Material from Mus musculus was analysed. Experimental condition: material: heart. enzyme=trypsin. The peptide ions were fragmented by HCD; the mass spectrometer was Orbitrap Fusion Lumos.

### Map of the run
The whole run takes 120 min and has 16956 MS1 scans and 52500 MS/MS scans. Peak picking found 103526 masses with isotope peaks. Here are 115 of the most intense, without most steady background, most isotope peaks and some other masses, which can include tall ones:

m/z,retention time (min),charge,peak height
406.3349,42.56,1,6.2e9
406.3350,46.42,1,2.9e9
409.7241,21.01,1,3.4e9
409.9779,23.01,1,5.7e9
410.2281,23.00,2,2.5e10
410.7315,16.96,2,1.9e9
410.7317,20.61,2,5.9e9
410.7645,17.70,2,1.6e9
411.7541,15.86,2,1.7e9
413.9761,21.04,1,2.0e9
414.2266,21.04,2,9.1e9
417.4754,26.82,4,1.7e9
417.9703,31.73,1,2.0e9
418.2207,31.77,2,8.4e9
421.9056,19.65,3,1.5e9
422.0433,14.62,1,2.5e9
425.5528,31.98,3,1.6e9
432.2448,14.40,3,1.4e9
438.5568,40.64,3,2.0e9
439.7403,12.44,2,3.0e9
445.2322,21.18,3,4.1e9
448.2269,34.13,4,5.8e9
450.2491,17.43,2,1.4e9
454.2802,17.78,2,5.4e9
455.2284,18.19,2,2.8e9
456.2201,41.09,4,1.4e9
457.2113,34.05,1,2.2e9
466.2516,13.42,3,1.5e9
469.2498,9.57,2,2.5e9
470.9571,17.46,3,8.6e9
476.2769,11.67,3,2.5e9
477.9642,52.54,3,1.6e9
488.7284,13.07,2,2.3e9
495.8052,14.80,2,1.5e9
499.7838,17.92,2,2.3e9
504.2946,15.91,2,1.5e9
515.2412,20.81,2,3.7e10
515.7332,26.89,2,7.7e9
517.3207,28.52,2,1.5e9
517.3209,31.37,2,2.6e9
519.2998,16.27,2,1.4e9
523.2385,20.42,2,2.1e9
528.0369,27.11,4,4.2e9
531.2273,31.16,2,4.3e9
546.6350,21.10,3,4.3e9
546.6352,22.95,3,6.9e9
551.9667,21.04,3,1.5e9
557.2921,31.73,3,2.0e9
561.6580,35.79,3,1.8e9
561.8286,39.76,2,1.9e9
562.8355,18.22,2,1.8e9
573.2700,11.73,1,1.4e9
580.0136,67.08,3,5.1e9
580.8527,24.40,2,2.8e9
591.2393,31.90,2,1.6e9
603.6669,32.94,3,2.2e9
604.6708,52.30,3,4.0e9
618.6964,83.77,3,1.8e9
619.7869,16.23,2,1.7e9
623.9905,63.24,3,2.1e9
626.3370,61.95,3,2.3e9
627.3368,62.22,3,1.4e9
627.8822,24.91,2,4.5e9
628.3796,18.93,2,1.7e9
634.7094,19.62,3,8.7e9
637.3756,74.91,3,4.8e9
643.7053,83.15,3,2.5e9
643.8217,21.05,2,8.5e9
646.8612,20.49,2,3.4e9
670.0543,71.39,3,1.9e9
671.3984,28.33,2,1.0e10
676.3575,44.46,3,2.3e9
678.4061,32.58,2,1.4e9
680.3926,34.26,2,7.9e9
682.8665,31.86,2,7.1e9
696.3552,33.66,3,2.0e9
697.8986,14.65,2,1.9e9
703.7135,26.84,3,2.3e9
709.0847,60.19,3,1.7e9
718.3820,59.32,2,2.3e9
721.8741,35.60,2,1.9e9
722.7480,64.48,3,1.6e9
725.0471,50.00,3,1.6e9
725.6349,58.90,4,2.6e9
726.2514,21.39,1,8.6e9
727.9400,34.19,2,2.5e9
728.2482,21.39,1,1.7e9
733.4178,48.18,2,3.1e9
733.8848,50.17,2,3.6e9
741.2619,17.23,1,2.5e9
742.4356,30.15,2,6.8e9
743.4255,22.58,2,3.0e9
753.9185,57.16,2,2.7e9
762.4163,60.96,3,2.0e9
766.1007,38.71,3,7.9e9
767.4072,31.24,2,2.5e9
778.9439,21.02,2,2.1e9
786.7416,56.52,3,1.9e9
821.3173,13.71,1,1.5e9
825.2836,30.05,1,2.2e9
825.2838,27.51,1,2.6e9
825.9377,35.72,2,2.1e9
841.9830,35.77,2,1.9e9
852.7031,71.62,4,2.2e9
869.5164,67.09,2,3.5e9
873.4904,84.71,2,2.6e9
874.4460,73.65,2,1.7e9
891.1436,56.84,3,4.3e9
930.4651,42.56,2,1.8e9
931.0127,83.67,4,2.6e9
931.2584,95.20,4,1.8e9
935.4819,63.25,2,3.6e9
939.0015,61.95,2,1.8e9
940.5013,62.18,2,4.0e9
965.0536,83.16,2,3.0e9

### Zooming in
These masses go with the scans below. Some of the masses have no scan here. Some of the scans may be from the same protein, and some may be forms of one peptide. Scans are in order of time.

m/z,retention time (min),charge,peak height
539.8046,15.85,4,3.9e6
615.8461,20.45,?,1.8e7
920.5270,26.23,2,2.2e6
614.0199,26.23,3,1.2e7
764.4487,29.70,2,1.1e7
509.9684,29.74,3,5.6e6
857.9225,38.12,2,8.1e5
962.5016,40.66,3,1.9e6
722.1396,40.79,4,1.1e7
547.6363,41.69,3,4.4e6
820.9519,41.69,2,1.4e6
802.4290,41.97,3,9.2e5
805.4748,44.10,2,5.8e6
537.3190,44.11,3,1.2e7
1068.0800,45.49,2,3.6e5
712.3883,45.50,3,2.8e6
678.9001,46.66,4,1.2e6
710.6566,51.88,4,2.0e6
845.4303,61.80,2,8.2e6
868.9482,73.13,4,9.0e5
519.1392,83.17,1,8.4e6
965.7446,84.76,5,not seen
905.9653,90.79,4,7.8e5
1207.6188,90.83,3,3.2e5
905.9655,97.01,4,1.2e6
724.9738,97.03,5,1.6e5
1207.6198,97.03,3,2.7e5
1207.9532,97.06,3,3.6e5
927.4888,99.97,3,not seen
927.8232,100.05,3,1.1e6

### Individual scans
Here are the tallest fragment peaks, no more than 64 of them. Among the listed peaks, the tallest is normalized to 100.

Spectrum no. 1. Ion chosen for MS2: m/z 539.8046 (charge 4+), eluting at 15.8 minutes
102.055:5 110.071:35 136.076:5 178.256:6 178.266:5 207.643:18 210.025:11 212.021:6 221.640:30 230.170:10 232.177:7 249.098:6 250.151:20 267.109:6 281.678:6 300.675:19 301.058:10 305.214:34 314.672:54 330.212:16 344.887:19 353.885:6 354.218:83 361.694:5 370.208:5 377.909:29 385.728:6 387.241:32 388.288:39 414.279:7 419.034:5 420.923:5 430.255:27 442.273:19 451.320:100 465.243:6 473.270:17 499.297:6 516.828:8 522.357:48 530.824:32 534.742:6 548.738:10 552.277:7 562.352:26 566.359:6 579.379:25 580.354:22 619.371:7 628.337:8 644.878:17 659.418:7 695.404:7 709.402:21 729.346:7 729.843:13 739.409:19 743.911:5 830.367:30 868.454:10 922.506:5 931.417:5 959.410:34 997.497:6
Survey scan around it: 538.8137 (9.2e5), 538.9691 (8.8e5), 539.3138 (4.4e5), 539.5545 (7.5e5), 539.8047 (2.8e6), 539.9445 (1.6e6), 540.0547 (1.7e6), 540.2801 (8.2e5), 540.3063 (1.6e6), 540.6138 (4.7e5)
Ions assigned: 451.32: y1 | 354.22: b4 3+ | 314.67: b3 2+ | 110.07: imm(H) | 305.21: intact tag | 530.82: b4 2+ | 387.24: b5 3+ | 221.64: b1 2+ | 430.26: b6 3+ | 562.35: y2-NH3 | 579.38: y2 | 580.35: b5 2+ | 709.40: b7 2+ | 250.15: b2 2+ | 442.27: b1 | 739.41: y3 | 473.27: b7 3+ | 644.88: b6 2+ | 868.45: y4 | 628.34: b3 | 619.37: int(GEK[+304.2071]) | 414.28: a1 | 997.50: y5 | 499.30: b2 | 281.68: y2-NH3 2+ | 102.06: imm(E) | 361.69: y3-NH3 2+ | 370.21: y3 2+
Proposed peptides:
* [+304.2071]-HGEK[+304.2071]VEEC[+57.0215]QK[+304.2071]	99%
From: Plectin (Plec, Q9QXS1)

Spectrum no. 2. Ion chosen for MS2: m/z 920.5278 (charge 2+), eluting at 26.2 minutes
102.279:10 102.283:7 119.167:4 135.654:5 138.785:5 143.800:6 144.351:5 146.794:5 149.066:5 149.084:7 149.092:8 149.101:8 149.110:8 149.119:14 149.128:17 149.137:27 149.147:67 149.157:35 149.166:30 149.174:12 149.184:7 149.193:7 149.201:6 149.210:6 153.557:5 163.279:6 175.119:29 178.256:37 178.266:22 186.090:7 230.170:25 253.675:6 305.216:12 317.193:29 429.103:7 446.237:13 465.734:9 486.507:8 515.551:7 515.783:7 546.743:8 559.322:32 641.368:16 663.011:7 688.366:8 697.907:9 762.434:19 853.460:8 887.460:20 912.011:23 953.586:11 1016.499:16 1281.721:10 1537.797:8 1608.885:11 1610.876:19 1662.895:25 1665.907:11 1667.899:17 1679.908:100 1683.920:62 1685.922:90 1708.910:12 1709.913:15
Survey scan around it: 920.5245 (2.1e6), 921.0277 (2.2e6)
Ions assigned: 559.32: y5 | 175.12: y1 | 317.19: y3 | 912.01: parent-NH3 2+ | 887.46: y8 | 762.43: b8 2+ | 1016.50: y9 | 641.37: b6 2+ | 446.24: y4 | 305.22: intact tag | 953.59: b3 | 1665.91: b10 | 1281.72: b6 | 697.91: b7 2+ | 688.37: y6
Proposed peptides:
* [+304.2071]-SK[+304.2071]EQAELEAAR	99%
From: Plectin (Plec, Q9QXS1)

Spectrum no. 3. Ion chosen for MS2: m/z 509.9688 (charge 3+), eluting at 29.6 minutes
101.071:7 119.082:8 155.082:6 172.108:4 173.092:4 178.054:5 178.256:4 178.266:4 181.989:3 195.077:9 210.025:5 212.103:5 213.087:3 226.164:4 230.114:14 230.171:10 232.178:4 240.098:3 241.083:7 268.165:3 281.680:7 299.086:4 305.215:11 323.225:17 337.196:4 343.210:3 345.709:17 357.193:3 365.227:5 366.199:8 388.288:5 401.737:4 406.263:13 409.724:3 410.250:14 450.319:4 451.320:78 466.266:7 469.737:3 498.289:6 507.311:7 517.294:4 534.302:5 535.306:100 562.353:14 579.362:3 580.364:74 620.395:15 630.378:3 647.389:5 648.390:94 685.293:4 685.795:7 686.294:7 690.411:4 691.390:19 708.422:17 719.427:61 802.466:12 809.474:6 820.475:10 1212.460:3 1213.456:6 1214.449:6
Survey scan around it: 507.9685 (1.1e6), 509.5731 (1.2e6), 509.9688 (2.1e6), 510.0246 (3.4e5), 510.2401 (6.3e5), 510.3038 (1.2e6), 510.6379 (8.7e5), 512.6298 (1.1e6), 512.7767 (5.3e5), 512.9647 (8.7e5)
Ions assigned: 535.31: b2 | 648.39: b3 | 451.32: y1 | 580.36: y2 | 719.43: b4 | 691.39: y3-NH3 | 345.71: y3-H2O 2+ | 708.42: y3 | 620.40: a3 | 562.35: y2-H2O | 230.11: int(TQ) | 406.26: b1 | 802.47: b5-H2O | 305.22: intact tag | 820.48: b5 | 507.31: a2 | 281.68: y2-H2O 2+ | 101.07: imm(Q) | 809.47: y4 | 155.08: int(AT-H2O) | 212.10: int(TQ-H2O) | 226.16: y1 2+ | 517.29: b2-H2O | 173.09: int(AT) | 690.41: y3-H2O | 630.38: b3-H2O
Proposed peptides:
* [+304.2071]-TELATQEK[+304.2071]	99%
From: Plectin (Plec, Q9QXS1)

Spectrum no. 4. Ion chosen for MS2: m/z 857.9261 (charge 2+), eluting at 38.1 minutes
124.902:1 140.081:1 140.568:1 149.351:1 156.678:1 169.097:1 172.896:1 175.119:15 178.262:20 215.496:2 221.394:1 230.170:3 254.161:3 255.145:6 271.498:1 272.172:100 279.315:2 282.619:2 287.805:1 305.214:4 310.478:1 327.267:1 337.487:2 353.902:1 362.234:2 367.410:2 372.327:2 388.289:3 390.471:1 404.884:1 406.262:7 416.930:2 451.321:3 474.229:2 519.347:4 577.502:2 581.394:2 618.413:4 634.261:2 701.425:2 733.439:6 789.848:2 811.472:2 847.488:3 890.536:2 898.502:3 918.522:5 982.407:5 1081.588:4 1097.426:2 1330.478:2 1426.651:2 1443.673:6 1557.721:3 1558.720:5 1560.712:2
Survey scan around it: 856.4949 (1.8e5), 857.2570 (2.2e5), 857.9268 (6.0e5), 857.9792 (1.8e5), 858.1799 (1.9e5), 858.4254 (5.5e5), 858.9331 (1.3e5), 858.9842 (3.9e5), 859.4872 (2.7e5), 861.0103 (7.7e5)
Ions assigned: 272.17: y2 | 175.12: y1 | 406.26: b1 | 733.44: b4 | 1443.67: b10 | 255.15: y2-NH3 | 982.41: y8 | 918.52: b6 | 519.35: b2 | 618.41: b3 | 305.21: intact tag | 1081.59: b7 | 847.49: b5 | 254.16: y2-H2O | 634.26: y5 | 1426.65: b10-NH3 | 1097.43: y9
Proposed peptides:
* [+304.2071]-TLVDNAYSC[+57.0215]DPR	99%
From: DnaJ homolog subfamily C member 2 (Dnajc2, P54103)

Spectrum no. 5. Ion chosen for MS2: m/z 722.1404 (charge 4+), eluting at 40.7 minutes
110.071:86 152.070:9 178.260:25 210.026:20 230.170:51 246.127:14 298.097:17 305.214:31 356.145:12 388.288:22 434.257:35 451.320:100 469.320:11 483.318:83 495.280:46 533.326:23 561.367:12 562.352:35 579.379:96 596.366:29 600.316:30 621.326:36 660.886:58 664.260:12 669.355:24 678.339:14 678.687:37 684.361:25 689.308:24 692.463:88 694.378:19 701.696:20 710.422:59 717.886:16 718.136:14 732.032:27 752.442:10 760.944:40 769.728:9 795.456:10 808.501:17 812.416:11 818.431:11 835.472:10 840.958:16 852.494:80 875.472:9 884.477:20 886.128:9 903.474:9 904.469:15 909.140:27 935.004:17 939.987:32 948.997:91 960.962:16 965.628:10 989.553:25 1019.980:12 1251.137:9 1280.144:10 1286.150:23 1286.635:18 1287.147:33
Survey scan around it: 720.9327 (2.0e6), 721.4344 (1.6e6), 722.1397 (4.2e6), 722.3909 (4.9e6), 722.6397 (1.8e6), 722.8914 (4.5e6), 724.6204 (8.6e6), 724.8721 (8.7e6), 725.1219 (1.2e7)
Ions assigned: 451.32: y1 | 579.38: y2 | 949.00: b11 2+ | 692.46: y3 | 110.07: imm(H) | 483.32: b3 2+ | 852.49: y4 | 710.42: b7 2+ | 660.89: b6 2+ | 495.28: y5 2+ | 760.94: b8 2+ | 678.69: b12 3+ | 434.26: b1 | 562.35: y2-NH3 | 939.99: b11-H2O 2+ | 305.21: intact tag | 596.37: b5 2+ | 732.03: b13 3+ | 989.55: y5 | 533.33: b2 | 884.48: b10 2+ | 298.10: int(HC[+57.0215]) | 840.96: b9 2+ | 960.96: y13 2+ | 717.89: parent-NH3 4+ | 718.14: parent-NH3 4+ 13C | 561.37: y2-H2O | 356.15: int(PEE) | 812.42: b15 3+ | 965.63: b3 | 835.47: y4-NH3 | 769.73: b14 3+ | 875.47: b10-H2O 2+
Proposed peptides:
* [+304.2071]-EVK[+304.2071]PEEVTC[+57.0215]SEHC[+57.0215]LQK[+304.2071]	99%
From: Mitochondrial import inner membrane translocase subunit Tim9 (Timm9, Q9WV98)

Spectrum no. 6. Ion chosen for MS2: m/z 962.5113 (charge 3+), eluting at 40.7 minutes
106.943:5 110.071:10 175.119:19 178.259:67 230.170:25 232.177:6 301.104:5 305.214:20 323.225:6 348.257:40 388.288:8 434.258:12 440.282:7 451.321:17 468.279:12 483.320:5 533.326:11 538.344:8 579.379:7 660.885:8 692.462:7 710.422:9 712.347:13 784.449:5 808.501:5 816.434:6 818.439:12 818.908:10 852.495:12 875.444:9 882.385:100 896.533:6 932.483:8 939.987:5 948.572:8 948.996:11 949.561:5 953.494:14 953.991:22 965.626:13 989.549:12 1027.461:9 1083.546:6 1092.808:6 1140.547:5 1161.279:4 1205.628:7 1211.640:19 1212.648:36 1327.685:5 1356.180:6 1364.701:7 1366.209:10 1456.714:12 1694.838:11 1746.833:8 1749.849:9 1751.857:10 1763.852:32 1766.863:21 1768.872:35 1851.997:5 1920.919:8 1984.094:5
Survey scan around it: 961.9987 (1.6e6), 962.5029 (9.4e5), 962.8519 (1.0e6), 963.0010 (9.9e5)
Same neutral mass as scan 5, in a different charge state and at about the same time. Shared peaks include that scan's b6 2+, b7 2+, b11 2+, y1, y2, y3, y4 and y5.
Ions assigned: 305.21: intact tag | 451.32: y1 | 965.63: b3 | 852.50: y4 | 989.55: y5 | 434.26: b1 | 949.00: b11 2+ | 533.33: b2 | 110.07: imm(H) | 710.42: b7 2+ | 1920.92: y13 | 660.89: b6 2+ | 579.38: y2 | 1205.63: y7 | 692.46: y3 | 483.32: b3 2+ | 939.99: b11-H2O 2+
Proposed peptides:
* [+304.2071]-EVK[+304.2071]PEEVTC[+57.0215]SEHC[+57.0215]LQK[+304.2071]	90%
From: Mitochondrial import inner membrane translocase subunit Tim9 (Timm9, Q9WV98)
Probably co-isolated: [+304.2071]-YEDSNNLGTSHLLR [z=2] - 175.12: y1 | 538.34: y4 | 712.35: b3 | 896.53: y8 | 1027.46: b6 | 1140.55: b7

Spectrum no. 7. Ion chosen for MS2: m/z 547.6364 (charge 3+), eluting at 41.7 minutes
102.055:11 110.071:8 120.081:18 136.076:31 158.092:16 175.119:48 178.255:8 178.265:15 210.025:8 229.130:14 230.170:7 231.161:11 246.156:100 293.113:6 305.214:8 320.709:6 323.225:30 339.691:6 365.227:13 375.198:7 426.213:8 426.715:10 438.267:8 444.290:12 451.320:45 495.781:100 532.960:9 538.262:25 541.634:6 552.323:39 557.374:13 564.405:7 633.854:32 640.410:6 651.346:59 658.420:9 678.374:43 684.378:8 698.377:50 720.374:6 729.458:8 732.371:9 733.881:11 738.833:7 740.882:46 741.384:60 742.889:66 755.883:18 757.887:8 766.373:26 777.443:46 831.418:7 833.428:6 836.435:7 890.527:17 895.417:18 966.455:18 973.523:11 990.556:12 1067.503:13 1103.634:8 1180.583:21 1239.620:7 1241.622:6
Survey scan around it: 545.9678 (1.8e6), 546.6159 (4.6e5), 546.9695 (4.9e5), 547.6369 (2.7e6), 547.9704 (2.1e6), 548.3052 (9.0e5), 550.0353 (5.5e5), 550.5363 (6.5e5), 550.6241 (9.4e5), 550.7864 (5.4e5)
Ions assigned: 246.16: y2 | 495.78: b6 2+ | 651.35: y5 | 698.38: b9 2+ | 175.12: y1 | 552.32: b7 2+ | 633.85: b8 2+ | 136.08: imm(Y) | 766.37: y6 | 538.26: y4 | 1180.58: y10 | 966.46: y8 | 895.42: y7 | 158.09: y1-NH3 | 229.13: y2-NH3 | 1067.50: y9 | 557.37: b2-NH3 | 990.56: b6 | 231.16: b1 2+ | 102.06: imm(E) | 973.52: b6-NH3 | 658.42: b3-NH3 | 729.46: b4-NH3 | 305.21: intact tag | 438.27: b5 2+ | 1103.63: b7 | 375.20: y3 | 293.11: int(YE) | 541.63: parent-H2O 3+
Proposed peptides:
* [+304.2071]-RLTAEDLYEAR	99%
From: Plectin (Plec, Q9QXS1)

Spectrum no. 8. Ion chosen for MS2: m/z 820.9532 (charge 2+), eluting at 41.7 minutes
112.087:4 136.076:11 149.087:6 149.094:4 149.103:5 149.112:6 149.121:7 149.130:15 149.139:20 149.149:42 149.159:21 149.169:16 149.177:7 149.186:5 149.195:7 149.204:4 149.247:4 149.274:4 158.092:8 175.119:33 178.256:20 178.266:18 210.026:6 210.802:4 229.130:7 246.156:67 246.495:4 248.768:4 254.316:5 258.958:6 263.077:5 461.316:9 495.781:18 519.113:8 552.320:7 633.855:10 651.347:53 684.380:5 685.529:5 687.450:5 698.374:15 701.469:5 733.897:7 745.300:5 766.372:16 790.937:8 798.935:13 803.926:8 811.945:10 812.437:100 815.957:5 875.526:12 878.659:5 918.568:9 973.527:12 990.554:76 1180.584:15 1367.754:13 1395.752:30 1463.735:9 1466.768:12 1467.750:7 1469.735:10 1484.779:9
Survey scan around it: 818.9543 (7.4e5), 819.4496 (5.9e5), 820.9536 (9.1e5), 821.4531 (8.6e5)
The same neutral mass as scan 7, at another charge and at about the same time. The peaks in common include scan 7's b7 2+, b8 2+, b9 2+, y1, y2, y5, y6 and y10.
Ions assigned: 812.44: parent-NH3 2+ | 990.55: b6 | 246.16: y2 | 651.35: y5 | 175.12: y1 | 1395.75: b9 | 495.78: b6 2+ | 766.37: y6 | 698.37: b9 2+ | 1180.58: y10 | 1367.75: a9 | 973.53: b6-NH3 | 1466.77: b10 | 875.53: b5 | 136.08: imm(Y) | 633.86: b8 2+ | 811.95: parent-H2O 2+ | 461.32: b1 | 158.09: y1-NH3 | 229.13: y2-NH3 | 552.32: b7 2+ | 733.90: b10 2+ | 112.09: imm(R-NH3)
Proposed peptides:
* [+304.2071]-RLTAEDLYEAR	99%
From: Plectin (Plec, Q9QXS1)

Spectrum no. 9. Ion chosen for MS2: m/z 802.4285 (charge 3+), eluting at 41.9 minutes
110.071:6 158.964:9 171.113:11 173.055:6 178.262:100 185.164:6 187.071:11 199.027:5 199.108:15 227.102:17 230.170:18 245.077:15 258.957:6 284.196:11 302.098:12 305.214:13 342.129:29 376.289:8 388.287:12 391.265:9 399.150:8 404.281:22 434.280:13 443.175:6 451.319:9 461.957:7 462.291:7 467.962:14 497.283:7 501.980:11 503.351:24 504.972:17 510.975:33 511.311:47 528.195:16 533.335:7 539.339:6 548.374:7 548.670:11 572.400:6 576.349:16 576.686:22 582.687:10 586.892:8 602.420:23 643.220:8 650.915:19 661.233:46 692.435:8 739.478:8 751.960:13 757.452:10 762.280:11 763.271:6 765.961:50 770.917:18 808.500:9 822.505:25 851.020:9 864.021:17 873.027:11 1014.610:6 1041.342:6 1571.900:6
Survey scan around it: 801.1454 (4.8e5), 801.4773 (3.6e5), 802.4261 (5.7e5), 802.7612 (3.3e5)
Ions assigned: 765.96: b8 2+ | 661.23: y6 | 342.13: int(PED) | 822.51: b9 2+ | 503.35: b2 | 602.42: b3 | 404.28: b1 | 650.92: b6 2+ | 864.02: b10-H2O 2+ | 528.20: int(PEDGE) | 245.08: y2-H2O | 305.21: intact tag | 302.10: y3-H2O | 762.28: y7 | 873.03: b10 2+ | 757.45: b8-NH3 2+ | 739.48: b4 | 399.15: int(PEDG) | 376.29: a1 | 643.22: y6-H2O | 692.44: b7-H2O 2+ | 110.07: imm(H) | 443.18: int(TPED)
Proposed peptides:
* [+304.2071]-VVVHK[+304.2071]ETEITPEDGED	99%
From: Band 4.1-like protein 3 (Epb41l3, Q9WV92)

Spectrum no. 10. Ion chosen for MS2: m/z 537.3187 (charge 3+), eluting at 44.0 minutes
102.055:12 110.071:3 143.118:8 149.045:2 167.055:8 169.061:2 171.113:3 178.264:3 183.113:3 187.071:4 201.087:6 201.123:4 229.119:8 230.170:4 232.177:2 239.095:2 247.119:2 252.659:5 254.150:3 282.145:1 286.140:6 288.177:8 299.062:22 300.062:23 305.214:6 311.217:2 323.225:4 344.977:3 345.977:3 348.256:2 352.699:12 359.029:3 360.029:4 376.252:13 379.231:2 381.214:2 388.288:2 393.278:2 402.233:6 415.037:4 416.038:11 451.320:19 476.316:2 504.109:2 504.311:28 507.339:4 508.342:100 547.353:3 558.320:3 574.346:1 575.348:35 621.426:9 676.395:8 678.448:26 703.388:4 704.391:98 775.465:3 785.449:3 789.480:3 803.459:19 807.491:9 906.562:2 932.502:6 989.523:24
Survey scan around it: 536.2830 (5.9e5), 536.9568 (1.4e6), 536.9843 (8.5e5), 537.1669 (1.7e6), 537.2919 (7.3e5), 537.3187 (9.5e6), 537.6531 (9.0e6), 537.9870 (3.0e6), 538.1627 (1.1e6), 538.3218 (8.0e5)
Ions assigned: 508.34: y2 | 704.39: b4 | 575.35: b3 | 504.31: b2 | 678.45: y4 | 989.52: b7 | 451.32: y1 | 803.46: b5 | 376.25: b1 | 102.06: imm(E) | 621.43: y3 | 807.49: y5 | 143.12: int(GL-CO) | 229.12: int(EV) | 676.40: a4 | 286.14: int(VEG) | 932.50: b6 | 201.09: int(AE) | 305.21: intact tag | 187.07: int(EG) | 201.12: int(EV-CO) | 789.48: y5-H2O | 558.32: b3-NH3 | 785.45: b5-H2O | 547.35: a3 | 775.47: a5 | 171.11: int(GL) | 169.06: int(EG-H2O) | 476.32: a2 | 348.26: a1 | 311.22: y3 2+ | 906.56: y6
Proposed peptides:
* [+304.2071]-AQAEVEGLGK[+304.2071]	99%
From: Plectin (Plec, Q9QXS1)

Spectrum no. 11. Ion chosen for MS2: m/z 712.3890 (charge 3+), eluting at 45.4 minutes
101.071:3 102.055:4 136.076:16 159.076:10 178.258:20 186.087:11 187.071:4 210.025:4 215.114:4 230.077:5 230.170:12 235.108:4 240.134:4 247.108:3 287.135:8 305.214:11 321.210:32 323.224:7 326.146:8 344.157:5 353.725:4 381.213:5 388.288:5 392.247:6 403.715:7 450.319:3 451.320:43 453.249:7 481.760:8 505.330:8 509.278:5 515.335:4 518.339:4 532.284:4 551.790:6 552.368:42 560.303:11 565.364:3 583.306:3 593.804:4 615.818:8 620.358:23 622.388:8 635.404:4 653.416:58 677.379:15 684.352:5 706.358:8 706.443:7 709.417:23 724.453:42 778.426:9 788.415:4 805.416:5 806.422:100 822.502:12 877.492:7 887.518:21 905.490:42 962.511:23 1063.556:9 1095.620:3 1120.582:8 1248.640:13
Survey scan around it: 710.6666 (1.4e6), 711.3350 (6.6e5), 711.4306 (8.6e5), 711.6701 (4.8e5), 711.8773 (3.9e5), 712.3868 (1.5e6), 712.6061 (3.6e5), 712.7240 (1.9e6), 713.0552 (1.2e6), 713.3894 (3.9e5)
Ions assigned: 806.42: b5 | 653.42: y3 | 451.32: y1 | 905.49: b6 | 552.37: y2 | 724.45: y4 | 962.51: b7 | 620.36: b3 | 887.52: y5 | 136.08: imm(Y) | 677.38: b4 | 1248.64: b10 | 305.21: intact tag | 186.09: int(GQ) | 159.08: int(GT) | 778.43: a5 | 1063.56: b8 | 505.33: b2 | 1120.58: b9 | 287.14: int(TGQ) | 706.44: y4-H2O | 877.49: a6 | 392.25: b1 | 344.16: int(GTGQ) | 235.11: int(YA) | 788.42: b5-H2O | 353.73: y4-H2O 2+ | 635.40: y3-H2O | 187.07: int(GE) | 102.06: imm(E) | 101.07: imm(Q)
Proposed peptides:
* [+304.2071]-SLDGEVGTGQYATTK[+304.2071]	99%
From: a variant or close relative of Band 4.1-like protein 3 (Epb41l3, Q9WV92)

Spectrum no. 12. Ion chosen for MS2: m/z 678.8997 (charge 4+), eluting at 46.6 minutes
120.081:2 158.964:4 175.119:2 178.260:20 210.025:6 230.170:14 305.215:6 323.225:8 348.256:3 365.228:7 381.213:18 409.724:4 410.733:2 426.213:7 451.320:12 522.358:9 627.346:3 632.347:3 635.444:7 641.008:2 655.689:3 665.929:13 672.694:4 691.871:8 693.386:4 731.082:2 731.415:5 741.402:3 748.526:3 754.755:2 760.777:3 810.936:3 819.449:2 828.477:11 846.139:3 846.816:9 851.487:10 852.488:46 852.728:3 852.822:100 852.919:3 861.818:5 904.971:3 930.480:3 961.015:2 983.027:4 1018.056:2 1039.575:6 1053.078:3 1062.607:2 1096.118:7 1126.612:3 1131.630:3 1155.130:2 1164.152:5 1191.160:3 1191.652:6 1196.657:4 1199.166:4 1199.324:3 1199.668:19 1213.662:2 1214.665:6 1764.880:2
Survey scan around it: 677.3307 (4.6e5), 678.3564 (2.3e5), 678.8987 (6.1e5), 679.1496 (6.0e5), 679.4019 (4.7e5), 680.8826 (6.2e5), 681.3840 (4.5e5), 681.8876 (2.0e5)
Ions assigned: 665.93: y9 2+ | 451.32: y1 | 522.36: y2 | 691.87: b6 2+ | 1096.12: b13 2+ | 635.44: y3 | 1039.58: b12 2+ | 305.22: intact tag | 731.42: b13 3+ 13C | 983.03: b11 2+ | 693.39: b12 3+ | 1131.63: b14 2+ | 748.53: y4 | 810.94: b8-NH3 2+ | 741.40: b7 2+ | 655.69: b11 3+ | 627.35: b5 2+ | 819.45: b8 2+ | 731.08: b13 3+ | 754.76: b14 3+
Proposed peptides:
* [+304.2071]-EK[+304.2071]EEEEVRQQALLAK[+304.2071]	99%
From: DnaJ homolog subfamily C member 2 (Dnajc2, P54103)

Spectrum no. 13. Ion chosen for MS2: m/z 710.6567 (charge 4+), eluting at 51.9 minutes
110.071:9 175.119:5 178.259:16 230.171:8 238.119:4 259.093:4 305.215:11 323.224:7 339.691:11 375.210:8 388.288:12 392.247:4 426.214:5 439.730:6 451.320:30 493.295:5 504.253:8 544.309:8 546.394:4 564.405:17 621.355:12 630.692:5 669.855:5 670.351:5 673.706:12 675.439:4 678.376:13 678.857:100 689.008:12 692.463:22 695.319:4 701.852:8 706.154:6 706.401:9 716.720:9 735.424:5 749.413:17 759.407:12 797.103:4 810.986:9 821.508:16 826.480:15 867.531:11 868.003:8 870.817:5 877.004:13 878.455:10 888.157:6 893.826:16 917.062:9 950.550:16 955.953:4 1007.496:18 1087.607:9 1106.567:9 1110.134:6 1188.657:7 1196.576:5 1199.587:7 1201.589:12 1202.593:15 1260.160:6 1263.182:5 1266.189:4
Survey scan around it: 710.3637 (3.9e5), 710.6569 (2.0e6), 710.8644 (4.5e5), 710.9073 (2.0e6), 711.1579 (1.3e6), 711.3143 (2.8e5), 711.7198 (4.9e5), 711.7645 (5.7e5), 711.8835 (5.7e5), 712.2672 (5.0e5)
Ions assigned: 451.32: y1 | 692.46: y3 | 1007.50: b7 | 564.41: y2 | 749.41: b5 | 950.55: y5 | 821.51: y4 | 826.48: b10 2+ | 877.00: b11 2+ | 678.38: b4 | 621.36: b3 | 673.71: b13 3+ | 759.41: b15 3+ | 867.53: y9 2+ | 305.22: intact tag | 878.46: b6 | 1106.57: b8 | 716.72: b14 3+ | 706.40: parent-NH3 4+ | 110.07: imm(H) | 917.06: y10 2+ | 1087.61: y6 | 810.99: y8 2+ | 868.00: b11-H2O 2+ | 544.31: y6 2+ | 1188.66: y7 | 706.15: parent-H2O 4+ | 1110.13: y14 2+ | 630.69: b12 3+ | 493.30: b2 | 259.09: int(EE) | 675.44: y3-NH3 | 392.25: b1 | 546.39: y2-H2O | 797.10: b16 3+
Proposed peptides:
* [+304.2071]-STQGAEEVLK[+304.2071]THEEQLK[+304.2071]	99%
From: Plectin (Plec, Q9QXS1)

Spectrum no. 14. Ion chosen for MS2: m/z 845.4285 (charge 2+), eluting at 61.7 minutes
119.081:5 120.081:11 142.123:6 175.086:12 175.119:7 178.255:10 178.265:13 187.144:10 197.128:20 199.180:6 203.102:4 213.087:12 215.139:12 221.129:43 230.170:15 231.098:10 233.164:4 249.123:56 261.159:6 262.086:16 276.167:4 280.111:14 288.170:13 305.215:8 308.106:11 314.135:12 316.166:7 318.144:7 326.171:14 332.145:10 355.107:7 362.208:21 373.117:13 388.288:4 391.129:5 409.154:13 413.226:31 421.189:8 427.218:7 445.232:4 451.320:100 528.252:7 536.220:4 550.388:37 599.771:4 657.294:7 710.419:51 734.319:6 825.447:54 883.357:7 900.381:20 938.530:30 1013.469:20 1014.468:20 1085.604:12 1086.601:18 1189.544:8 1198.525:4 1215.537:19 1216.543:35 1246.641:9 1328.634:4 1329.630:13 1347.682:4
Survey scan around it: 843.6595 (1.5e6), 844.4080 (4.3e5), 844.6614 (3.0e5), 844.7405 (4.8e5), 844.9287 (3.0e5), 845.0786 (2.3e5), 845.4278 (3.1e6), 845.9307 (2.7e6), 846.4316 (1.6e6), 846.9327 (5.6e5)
Ions assigned: 451.32: y1 | 825.45: y4 | 710.42: y3 | 550.39: y2 | 938.53: y5 | 197.13: b2-H2O | 326.17: b3-H2O | 409.15: int(TC[+57.0215]F) | 373.12: int(ETC[+57.0215]-H2O) | 314.14: int(TET-H2O) | 1085.60: y6 | 215.14: b2 | 120.08: imm(F) | 187.14: a2 | 332.15: int(TET) | 421.19: int(C[+57.0215]FL) | 305.22: intact tag | 427.22: b4-H2O | 734.32: b6-H2O | 391.13: int(ETC[+57.0215]) | 536.22: int(C[+57.0215]FLD) | 445.23: b4
Proposed peptides:
* LTETC[+57.0215]FLDC[+57.0215]VK[+304.2071]	99%
From: Mitochondrial import inner membrane translocase subunit Tim9 (Timm9, Q9WV98)

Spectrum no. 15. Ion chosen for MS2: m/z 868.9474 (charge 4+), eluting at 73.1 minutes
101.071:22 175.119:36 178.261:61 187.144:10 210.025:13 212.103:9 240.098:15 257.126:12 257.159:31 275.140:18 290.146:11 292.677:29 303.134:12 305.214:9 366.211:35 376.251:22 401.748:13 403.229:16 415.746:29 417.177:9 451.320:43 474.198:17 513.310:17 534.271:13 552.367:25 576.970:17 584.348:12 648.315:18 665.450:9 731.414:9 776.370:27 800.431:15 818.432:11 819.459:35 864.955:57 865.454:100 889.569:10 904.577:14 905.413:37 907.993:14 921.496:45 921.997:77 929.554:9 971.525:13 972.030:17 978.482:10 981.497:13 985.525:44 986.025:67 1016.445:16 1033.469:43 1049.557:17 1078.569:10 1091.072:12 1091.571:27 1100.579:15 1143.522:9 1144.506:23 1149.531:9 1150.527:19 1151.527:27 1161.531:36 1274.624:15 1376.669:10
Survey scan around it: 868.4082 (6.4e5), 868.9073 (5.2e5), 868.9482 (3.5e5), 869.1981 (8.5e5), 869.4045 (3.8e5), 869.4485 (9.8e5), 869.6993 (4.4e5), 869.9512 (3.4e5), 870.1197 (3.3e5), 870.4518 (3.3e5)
Ions assigned: 865.45: b12 2+ 13C | 922.00: b13 2+ 13C | 986.03: b14 2+ 13C | 864.96: b12 2+ | 921.50: b13 2+ | 985.53: b14 2+ | 1033.47: y8 | 905.41: y7 | 175.12: y1 | 1161.53: y9 | 366.21: b4 2+ | 257.16: b2 2+ | 292.68: b3 2+ | 415.75: b5 2+ | 776.37: y6 | 1091.57: b16-NH3 2+ | 1144.51: y9-NH3 | 101.07: imm(Q) | 376.25: b1 | 648.32: y5 | 513.31: b2 | 1049.56: b15 2+ | 576.97: b12 3+ | 474.20: int(NMLD) | 403.23: y3 | 1016.45: y8-NH3 | 1274.62: y10 | 800.43: b11 2+ | 534.27: y4 | 584.35: b3 | 1091.07: b16-H2O 2+ | 257.13: int(QQ) | 290.15: y2 | 305.21: intact tag | 1143.52: y9-H2O | 929.55: b6 | 731.41: b4
Proposed peptides:
* [+304.2071]-AHAFVVQQREEELQQTLQQEQNMLDR	99%
From: Plectin (Plec, Q9QXS1)

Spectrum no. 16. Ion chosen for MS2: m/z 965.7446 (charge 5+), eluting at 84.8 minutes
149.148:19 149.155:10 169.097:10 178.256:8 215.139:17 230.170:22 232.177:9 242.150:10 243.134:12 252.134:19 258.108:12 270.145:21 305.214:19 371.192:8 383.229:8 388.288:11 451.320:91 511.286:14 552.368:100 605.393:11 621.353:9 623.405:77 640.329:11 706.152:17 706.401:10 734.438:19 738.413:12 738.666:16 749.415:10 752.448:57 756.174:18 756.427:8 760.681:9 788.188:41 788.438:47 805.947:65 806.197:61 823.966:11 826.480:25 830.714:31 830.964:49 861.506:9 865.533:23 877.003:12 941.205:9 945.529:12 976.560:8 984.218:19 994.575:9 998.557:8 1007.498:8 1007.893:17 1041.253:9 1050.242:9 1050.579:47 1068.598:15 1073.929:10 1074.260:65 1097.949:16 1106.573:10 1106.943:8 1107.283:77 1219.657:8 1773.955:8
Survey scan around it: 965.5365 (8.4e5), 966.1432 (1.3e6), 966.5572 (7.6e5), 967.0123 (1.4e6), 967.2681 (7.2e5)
Ions assigned: 552.37: y2 | 451.32: y1 | 1107.28: b22 3+ | 623.41: y3 | 1074.26: b21 3+ | 752.45: y4 | 1050.58: b20 3+ | 826.48: b10 2+ | 865.53: y5 | 270.15: int(PAT) | 734.44: y4-H2O | 305.21: intact tag | 984.22: b18 3+ | 252.13: int(PAT-H2O) | 1007.89: b19 3+ | 215.14: int(TL) | 511.29: int(PATLQ) | 945.53: b12 2+ | 258.11: int(EQ) | 243.13: int(EL) | 877.00: b11 2+ | 640.33: int(PATLQE) | 605.39: y3-H2O | 169.10: int(PA) | 1106.57: b8 | 242.15: int(QL) | 749.42: b5 | 994.58: y6 | 941.21: b17 3+ | 621.35: b3 | 383.23: int(PATL) | 1007.50: b7 | 976.56: y6-H2O | 1219.66: b9 | 371.19: int(EQL)
Proposed peptides:
* [+304.2071]-STQGAEEVLK[+304.2071]THEEQLK[+304.2071]EAQAVPATLQELEATK[+304.2071] selected as M+1	95%
From: Plectin (Plec, Q9QXS1)

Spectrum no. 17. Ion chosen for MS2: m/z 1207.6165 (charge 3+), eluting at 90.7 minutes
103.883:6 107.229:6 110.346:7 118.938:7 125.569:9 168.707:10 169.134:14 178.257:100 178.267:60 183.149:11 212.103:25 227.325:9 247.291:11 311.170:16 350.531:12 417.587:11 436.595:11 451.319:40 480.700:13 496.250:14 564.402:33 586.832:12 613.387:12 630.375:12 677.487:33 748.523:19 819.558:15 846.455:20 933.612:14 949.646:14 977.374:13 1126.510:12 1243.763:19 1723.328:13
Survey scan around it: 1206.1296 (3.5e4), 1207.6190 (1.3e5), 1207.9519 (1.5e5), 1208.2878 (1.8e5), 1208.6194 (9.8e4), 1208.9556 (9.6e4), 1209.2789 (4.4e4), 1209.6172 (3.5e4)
Ions assigned: 451.32: y1 | 677.49: y3 | 564.40: y2 | 846.46: b5-CH4SO | 748.52: y4 | 1243.76: y9 | 311.17: int(PNV) | 819.56: y5 | 496.25: int(PNVNA) | 933.61: y6
Proposed peptides:
* [+304.2071]-TM[+15.9949]LEDLGMDNEGDDDPVPLPNVNAAILK[+304.2071]	50%
* [+304.2071]-TMLEDLGM[+15.9949]DNEGDDDPVPLPNVNAAILK[+304.2071]	40%
These differ only in where the modification sits.
From: a variant or close relative of S-phase kinase-associated protein 1 (Skp1, Q9WTX5)

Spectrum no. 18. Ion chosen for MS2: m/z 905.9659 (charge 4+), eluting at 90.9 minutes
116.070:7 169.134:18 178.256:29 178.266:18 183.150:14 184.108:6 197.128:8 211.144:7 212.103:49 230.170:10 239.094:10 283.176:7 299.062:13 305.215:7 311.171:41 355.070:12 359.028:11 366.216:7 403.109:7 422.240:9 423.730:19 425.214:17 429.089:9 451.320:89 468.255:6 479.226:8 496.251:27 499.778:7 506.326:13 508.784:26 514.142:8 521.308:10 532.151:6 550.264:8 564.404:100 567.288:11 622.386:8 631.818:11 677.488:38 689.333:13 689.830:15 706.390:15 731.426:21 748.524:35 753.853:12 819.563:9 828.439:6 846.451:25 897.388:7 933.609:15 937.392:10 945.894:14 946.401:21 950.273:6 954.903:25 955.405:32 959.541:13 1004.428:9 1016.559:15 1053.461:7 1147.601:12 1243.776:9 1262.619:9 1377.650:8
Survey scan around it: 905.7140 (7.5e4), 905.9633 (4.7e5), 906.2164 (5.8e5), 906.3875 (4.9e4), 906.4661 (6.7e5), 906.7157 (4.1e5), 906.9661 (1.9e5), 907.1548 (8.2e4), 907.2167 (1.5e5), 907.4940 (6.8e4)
Ions assigned: 564.40: y2 | 451.32: y1 | 311.17: int(PNV) | 677.49: y3 | 748.52: y4 | 496.25: int(PNVNA) | 846.45: b5-CH4SO | 731.43: b4-CH4SO | 425.21: int(PNVN) | 933.61: y6 | 1016.56: b7-CH4SO | 959.54: b6-CH4SO | 1147.60: b8-CH4SO | 567.29: int(PNVNAA) | 521.31: int(PLPNV) | 1243.78: y9 | 422.24: int(PLPN) | 819.56: y5 | 1262.62: b9-CH4SO | 622.39: y9 2+ | 305.22: intact tag | 403.11: int(GDDD)
Proposed peptides:
* [+304.2071]-TM[+15.9949]LEDLGMDNEGDDDPVPLPNVNAAILK[+304.2071]	50%
* [+304.2071]-TMLEDLGM[+15.9949]DNEGDDDPVPLPNVNAAILK[+304.2071]	40%
These differ only in where the modification sits.
From: a variant or close relative of S-phase kinase-associated protein 1 (Skp1, Q9WTX5)

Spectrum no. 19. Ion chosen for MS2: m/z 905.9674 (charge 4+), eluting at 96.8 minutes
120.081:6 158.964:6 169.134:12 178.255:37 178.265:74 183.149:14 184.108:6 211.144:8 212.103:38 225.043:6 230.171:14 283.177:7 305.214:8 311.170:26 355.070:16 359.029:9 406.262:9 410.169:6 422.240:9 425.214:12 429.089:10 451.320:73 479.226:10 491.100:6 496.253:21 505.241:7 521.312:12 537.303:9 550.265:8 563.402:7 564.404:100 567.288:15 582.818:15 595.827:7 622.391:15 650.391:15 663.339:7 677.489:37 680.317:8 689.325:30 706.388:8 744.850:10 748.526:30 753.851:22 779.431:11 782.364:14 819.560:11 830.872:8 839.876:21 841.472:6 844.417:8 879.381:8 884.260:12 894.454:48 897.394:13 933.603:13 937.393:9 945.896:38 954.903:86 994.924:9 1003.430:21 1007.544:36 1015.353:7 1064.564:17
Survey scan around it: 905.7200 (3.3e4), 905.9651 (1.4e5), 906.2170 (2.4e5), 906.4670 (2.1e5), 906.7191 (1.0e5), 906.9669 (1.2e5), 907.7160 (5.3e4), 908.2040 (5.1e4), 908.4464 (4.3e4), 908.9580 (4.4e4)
Ions assigned: 564.40: y2 | 451.32: y1 | 894.45: b5 | 677.49: y3 | 1007.54: b6 | 748.53: y4 | 311.17: int(PNV) | 496.25: int(PNVNA) | 1064.56: b7 | 567.29: int(PNVNAA) | 650.39: b3 | 622.39: y9 2+ | 933.60: y6 | 521.31: int(PLPNV) | 425.21: int(PNVN) | 779.43: b4 | 819.56: y5 | 537.30: b2 | 406.26: b1 | 422.24: int(PLPN) | 305.21: intact tag
Proposed peptides:
* [+304.2071]-TMLEDLGM[+15.9949]DNEGDDDPVPLPNVNAAILK[+304.2071]	99%
From: a variant or close relative of S-phase kinase-associated protein 1 (Skp1, Q9WTX5)

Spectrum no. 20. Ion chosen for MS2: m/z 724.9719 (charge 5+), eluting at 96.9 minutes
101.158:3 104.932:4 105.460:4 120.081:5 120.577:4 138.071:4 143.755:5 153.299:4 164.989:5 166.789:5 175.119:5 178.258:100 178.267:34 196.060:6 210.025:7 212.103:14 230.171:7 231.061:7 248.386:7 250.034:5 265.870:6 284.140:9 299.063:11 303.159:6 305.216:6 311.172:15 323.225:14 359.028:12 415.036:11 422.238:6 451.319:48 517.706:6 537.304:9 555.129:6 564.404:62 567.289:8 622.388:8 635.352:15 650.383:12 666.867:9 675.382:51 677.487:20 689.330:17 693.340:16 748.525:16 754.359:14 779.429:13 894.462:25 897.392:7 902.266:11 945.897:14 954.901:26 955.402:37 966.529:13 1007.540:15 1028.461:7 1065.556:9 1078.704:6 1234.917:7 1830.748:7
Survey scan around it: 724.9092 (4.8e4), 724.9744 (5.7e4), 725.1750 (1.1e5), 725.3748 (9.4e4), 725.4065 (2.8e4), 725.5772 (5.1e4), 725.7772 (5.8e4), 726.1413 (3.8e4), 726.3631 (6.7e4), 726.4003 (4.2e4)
The same neutral mass as scan 19, at another charge and at about the same time. The peaks in common include scan 19's b4, b5, b6, y1, y2, y3, y4 and y9 2+.
Ions assigned: 564.40: y2 | 451.32: y1 | 894.46: b5 | 677.49: y3 | 748.53: y4 | 1007.54: b6 | 311.17: int(PNV) | 635.35: int(PLPNVN) | 779.43: b4 | 650.38: b3 | 537.30: b2 | 622.39: y9 2+ | 567.29: int(PNVNAA) | 305.22: intact tag | 422.24: int(PLPN)
Proposed peptides:
* [+304.2071]-TMLEDLGM[+15.9949]DNEGDDDPVPLPNVNAAILK[+304.2071]	90%
From: a variant or close relative of S-phase kinase-associated protein 1 (Skp1, Q9WTX5)

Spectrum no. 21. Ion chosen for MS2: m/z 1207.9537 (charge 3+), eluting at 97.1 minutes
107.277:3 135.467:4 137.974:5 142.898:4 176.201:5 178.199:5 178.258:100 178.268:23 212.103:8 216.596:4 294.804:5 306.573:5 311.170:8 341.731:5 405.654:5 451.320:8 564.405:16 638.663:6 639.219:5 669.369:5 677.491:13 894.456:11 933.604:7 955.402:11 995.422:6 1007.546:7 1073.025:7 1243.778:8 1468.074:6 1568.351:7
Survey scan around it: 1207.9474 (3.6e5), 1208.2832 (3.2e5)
Ions assigned: 564.41: y2 | 677.49: y3 | 894.46: b5 | 1243.78: y9 | 451.32: y1 | 311.17: int(PNV) | 1007.55: b6 | 933.60: y6
Proposed peptides:
* [+304.2071]-TMLEDLGM[+15.9949]DDEGDDDPVPLPNVNAAILK[+304.2071]	75%
* [+304.2071]-TMLEDLGM[+15.9949]DNEGDDDPVPLPNVNAAILK[+304.2071] selected as M+1	10%
* another sequence or form	15%
More than one peptide fits the precursor and some of the fragments.
From: S-phase kinase-associated protein 1 (Skp1, Q9WTX5), if the peptide is right

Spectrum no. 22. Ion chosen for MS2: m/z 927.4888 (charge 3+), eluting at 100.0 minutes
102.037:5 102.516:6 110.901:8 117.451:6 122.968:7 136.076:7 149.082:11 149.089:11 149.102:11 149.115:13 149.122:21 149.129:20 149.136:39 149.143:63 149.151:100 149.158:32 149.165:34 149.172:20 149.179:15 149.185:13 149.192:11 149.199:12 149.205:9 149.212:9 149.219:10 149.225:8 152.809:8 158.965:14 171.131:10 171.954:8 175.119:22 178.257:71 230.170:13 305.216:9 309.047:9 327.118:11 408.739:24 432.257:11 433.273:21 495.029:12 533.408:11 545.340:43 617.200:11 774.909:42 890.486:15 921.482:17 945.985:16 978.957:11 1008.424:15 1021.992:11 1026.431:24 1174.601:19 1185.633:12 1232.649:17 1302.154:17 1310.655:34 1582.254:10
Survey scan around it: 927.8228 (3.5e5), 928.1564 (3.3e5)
Ions assigned: 545.34: y5 | 774.91: y14 2+ | 408.74: y7 2+ | 175.12: y1 | 433.27: b1 | 1174.60: y21 2+ | 921.48: parent-H2O 3+ | 1232.65: b8 | 945.99: y17 2+ | 890.49: b5 | 432.26: y4 | 305.22: intact tag
Proposed peptides:
* [+304.2071]-QTNLENLDQAFSVAERDLGVTR	90%
From: Plectin (Plec, Q9QXS1)

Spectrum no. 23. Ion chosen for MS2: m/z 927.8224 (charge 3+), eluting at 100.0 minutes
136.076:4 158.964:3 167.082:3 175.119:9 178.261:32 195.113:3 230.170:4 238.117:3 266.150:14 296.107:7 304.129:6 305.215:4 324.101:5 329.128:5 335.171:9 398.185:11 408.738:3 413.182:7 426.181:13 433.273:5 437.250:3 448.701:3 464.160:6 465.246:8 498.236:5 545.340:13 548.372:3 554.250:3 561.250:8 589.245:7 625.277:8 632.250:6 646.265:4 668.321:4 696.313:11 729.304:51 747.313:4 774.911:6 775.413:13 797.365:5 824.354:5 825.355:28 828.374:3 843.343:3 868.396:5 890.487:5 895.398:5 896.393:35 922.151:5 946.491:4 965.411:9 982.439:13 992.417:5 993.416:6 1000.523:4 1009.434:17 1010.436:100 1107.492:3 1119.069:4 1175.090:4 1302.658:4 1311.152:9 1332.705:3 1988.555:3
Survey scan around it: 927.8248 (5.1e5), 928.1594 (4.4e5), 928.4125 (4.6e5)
Ions assigned: 775.41: y14 2+ 13C | 545.34: y5 | 175.12: y1 | 774.91: y14 2+ | 433.27: b1 | 890.49: b5 | 305.22: intact tag | 408.74: y7 2+
Proposed peptides:
* [+304.2071]-QTNLENLDQAFSVAERDLGVTR selected as M+1	75%
* [+304.2071]-QTNLEN[+0.9840]LDQAFSVAERDLGVTR	5%
* another sequence or form	20%
The extra dalton could be deamidation or an isotope peak.
From: Plectin (Plec, Q9QXS1)

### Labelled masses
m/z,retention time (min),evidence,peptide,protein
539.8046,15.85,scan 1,[+304.2071]-HGEK[+304.2071]VEEC[+57.0215]QK[+304.2071],Plec
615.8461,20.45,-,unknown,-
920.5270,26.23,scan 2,[+304.2071]-SK[+304.2071]EQAELEAAR,Plec
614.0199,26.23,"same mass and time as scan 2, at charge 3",[+304.2071]-SK[+304.2071]EQAELEAAR,Plec
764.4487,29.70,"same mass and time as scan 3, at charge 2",[+304.2071]-TELATQEK[+304.2071],Plec
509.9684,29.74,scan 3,[+304.2071]-TELATQEK[+304.2071],Plec
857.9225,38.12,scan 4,[+304.2071]-TLVDNAYSC[+57.0215]DPR,Dnajc2
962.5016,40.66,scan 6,[+304.2071]-EVK[+304.2071]PEEVTC[+57.0215]SEHC[+57.0215]LQK[+304.2071],Timm9
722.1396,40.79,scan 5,[+304.2071]-EVK[+304.2071]PEEVTC[+57.0215]SEHC[+57.0215]LQK[+304.2071],Timm9
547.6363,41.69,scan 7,[+304.2071]-RLTAEDLYEAR,Plec
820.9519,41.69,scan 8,[+304.2071]-RLTAEDLYEAR,Plec
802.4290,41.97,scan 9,[+304.2071]-VVVHK[+304.2071]ETEITPEDGED,Epb41l3
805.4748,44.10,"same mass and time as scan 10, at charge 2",[+304.2071]-AQAEVEGLGK[+304.2071],Plec
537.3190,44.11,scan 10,[+304.2071]-AQAEVEGLGK[+304.2071],Plec
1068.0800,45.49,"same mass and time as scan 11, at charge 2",[+304.2071]-SLDGEVGTGQYATTK[+304.2071],a variant or close relative of Epb41l3
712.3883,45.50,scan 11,[+304.2071]-SLDGEVGTGQYATTK[+304.2071],a variant or close relative of Epb41l3
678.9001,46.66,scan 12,[+304.2071]-EK[+304.2071]EEEEVRQQALLAK[+304.2071],Dnajc2
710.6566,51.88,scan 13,[+304.2071]-STQGAEEVLK[+304.2071]THEEQLK[+304.2071],Plec
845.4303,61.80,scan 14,LTETC[+57.0215]FLDC[+57.0215]VK[+304.2071],Timm9
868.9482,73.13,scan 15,[+304.2071]-AHAFVVQQREEELQQTLQQEQNMLDR,Plec
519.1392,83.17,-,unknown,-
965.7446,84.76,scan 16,[+304.2071]-STQGAEEVLK[+304.2071]THEEQLK[+304.2071]EAQAVPATLQELEATK[+304.2071] selected as M+1,Plec
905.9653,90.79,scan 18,[+304.2071]-TM[+15.9949]LEDLGMDNEGDDDPVPLPNVNAAILK[+304.2071] (site uncertain),a variant or close relative of Skp1
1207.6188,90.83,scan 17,[+304.2071]-TM[+15.9949]LEDLGMDNEGDDDPVPLPNVNAAILK[+304.2071] (site uncertain),a variant or close relative of Skp1
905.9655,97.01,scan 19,[+304.2071]-TMLEDLGM[+15.9949]DNEGDDDPVPLPNVNAAILK[+304.2071],a variant or close relative of Skp1
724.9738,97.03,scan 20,[+304.2071]-TMLEDLGM[+15.9949]DNEGDDDPVPLPNVNAAILK[+304.2071],a variant or close relative of Skp1
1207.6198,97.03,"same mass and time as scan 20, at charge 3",[+304.2071]-TMLEDLGM[+15.9949]DNEGDDDPVPLPNVNAAILK[+304.2071],a variant or close relative of Skp1
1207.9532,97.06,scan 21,[+304.2071]-TMLEDLGM[+15.9949]DDEGDDDPVPLPNVNAAILK[+304.2071] (uncertain),"Skp1, if the peptide is right"
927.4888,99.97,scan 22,[+304.2071]-QTNLENLDQAFSVAERDLGVTR,Plec
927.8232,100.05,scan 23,[+304.2071]-QTNLENLDQAFSVAERDLGVTR selected as M+1 (uncertain),Plec

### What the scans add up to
- Scans 1, 2, 3, 7, 8, 10, 13, 15, 16, 22 and 23: 9 peptides of Plectin (Plec, Q9QXS1). These scans cover residues 361-382, 1174-1183, 1242-1274, 1406-1415, 2106-2116, 2198-2223, 2565-2572 and 3790-3800 of its 4691 residues.
- Scans 4 and 12: 2 peptides of DnaJ homolog subfamily C member 2 (Dnajc2, P54103). These scans cover residues 268-279 and 325-339 of its 621 residues.
- Scans 5, 6 and 14: 2 peptides of Mitochondrial import inner membrane translocase subunit Tim9 (Timm9, Q9WV98). These scans cover residues 24-34 and 40-55 of its 89 residues.
- Scans 9 and 11: 2 peptides of Band 4.1-like protein 3 (Epb41l3, Q9WV92) or of its close relatives.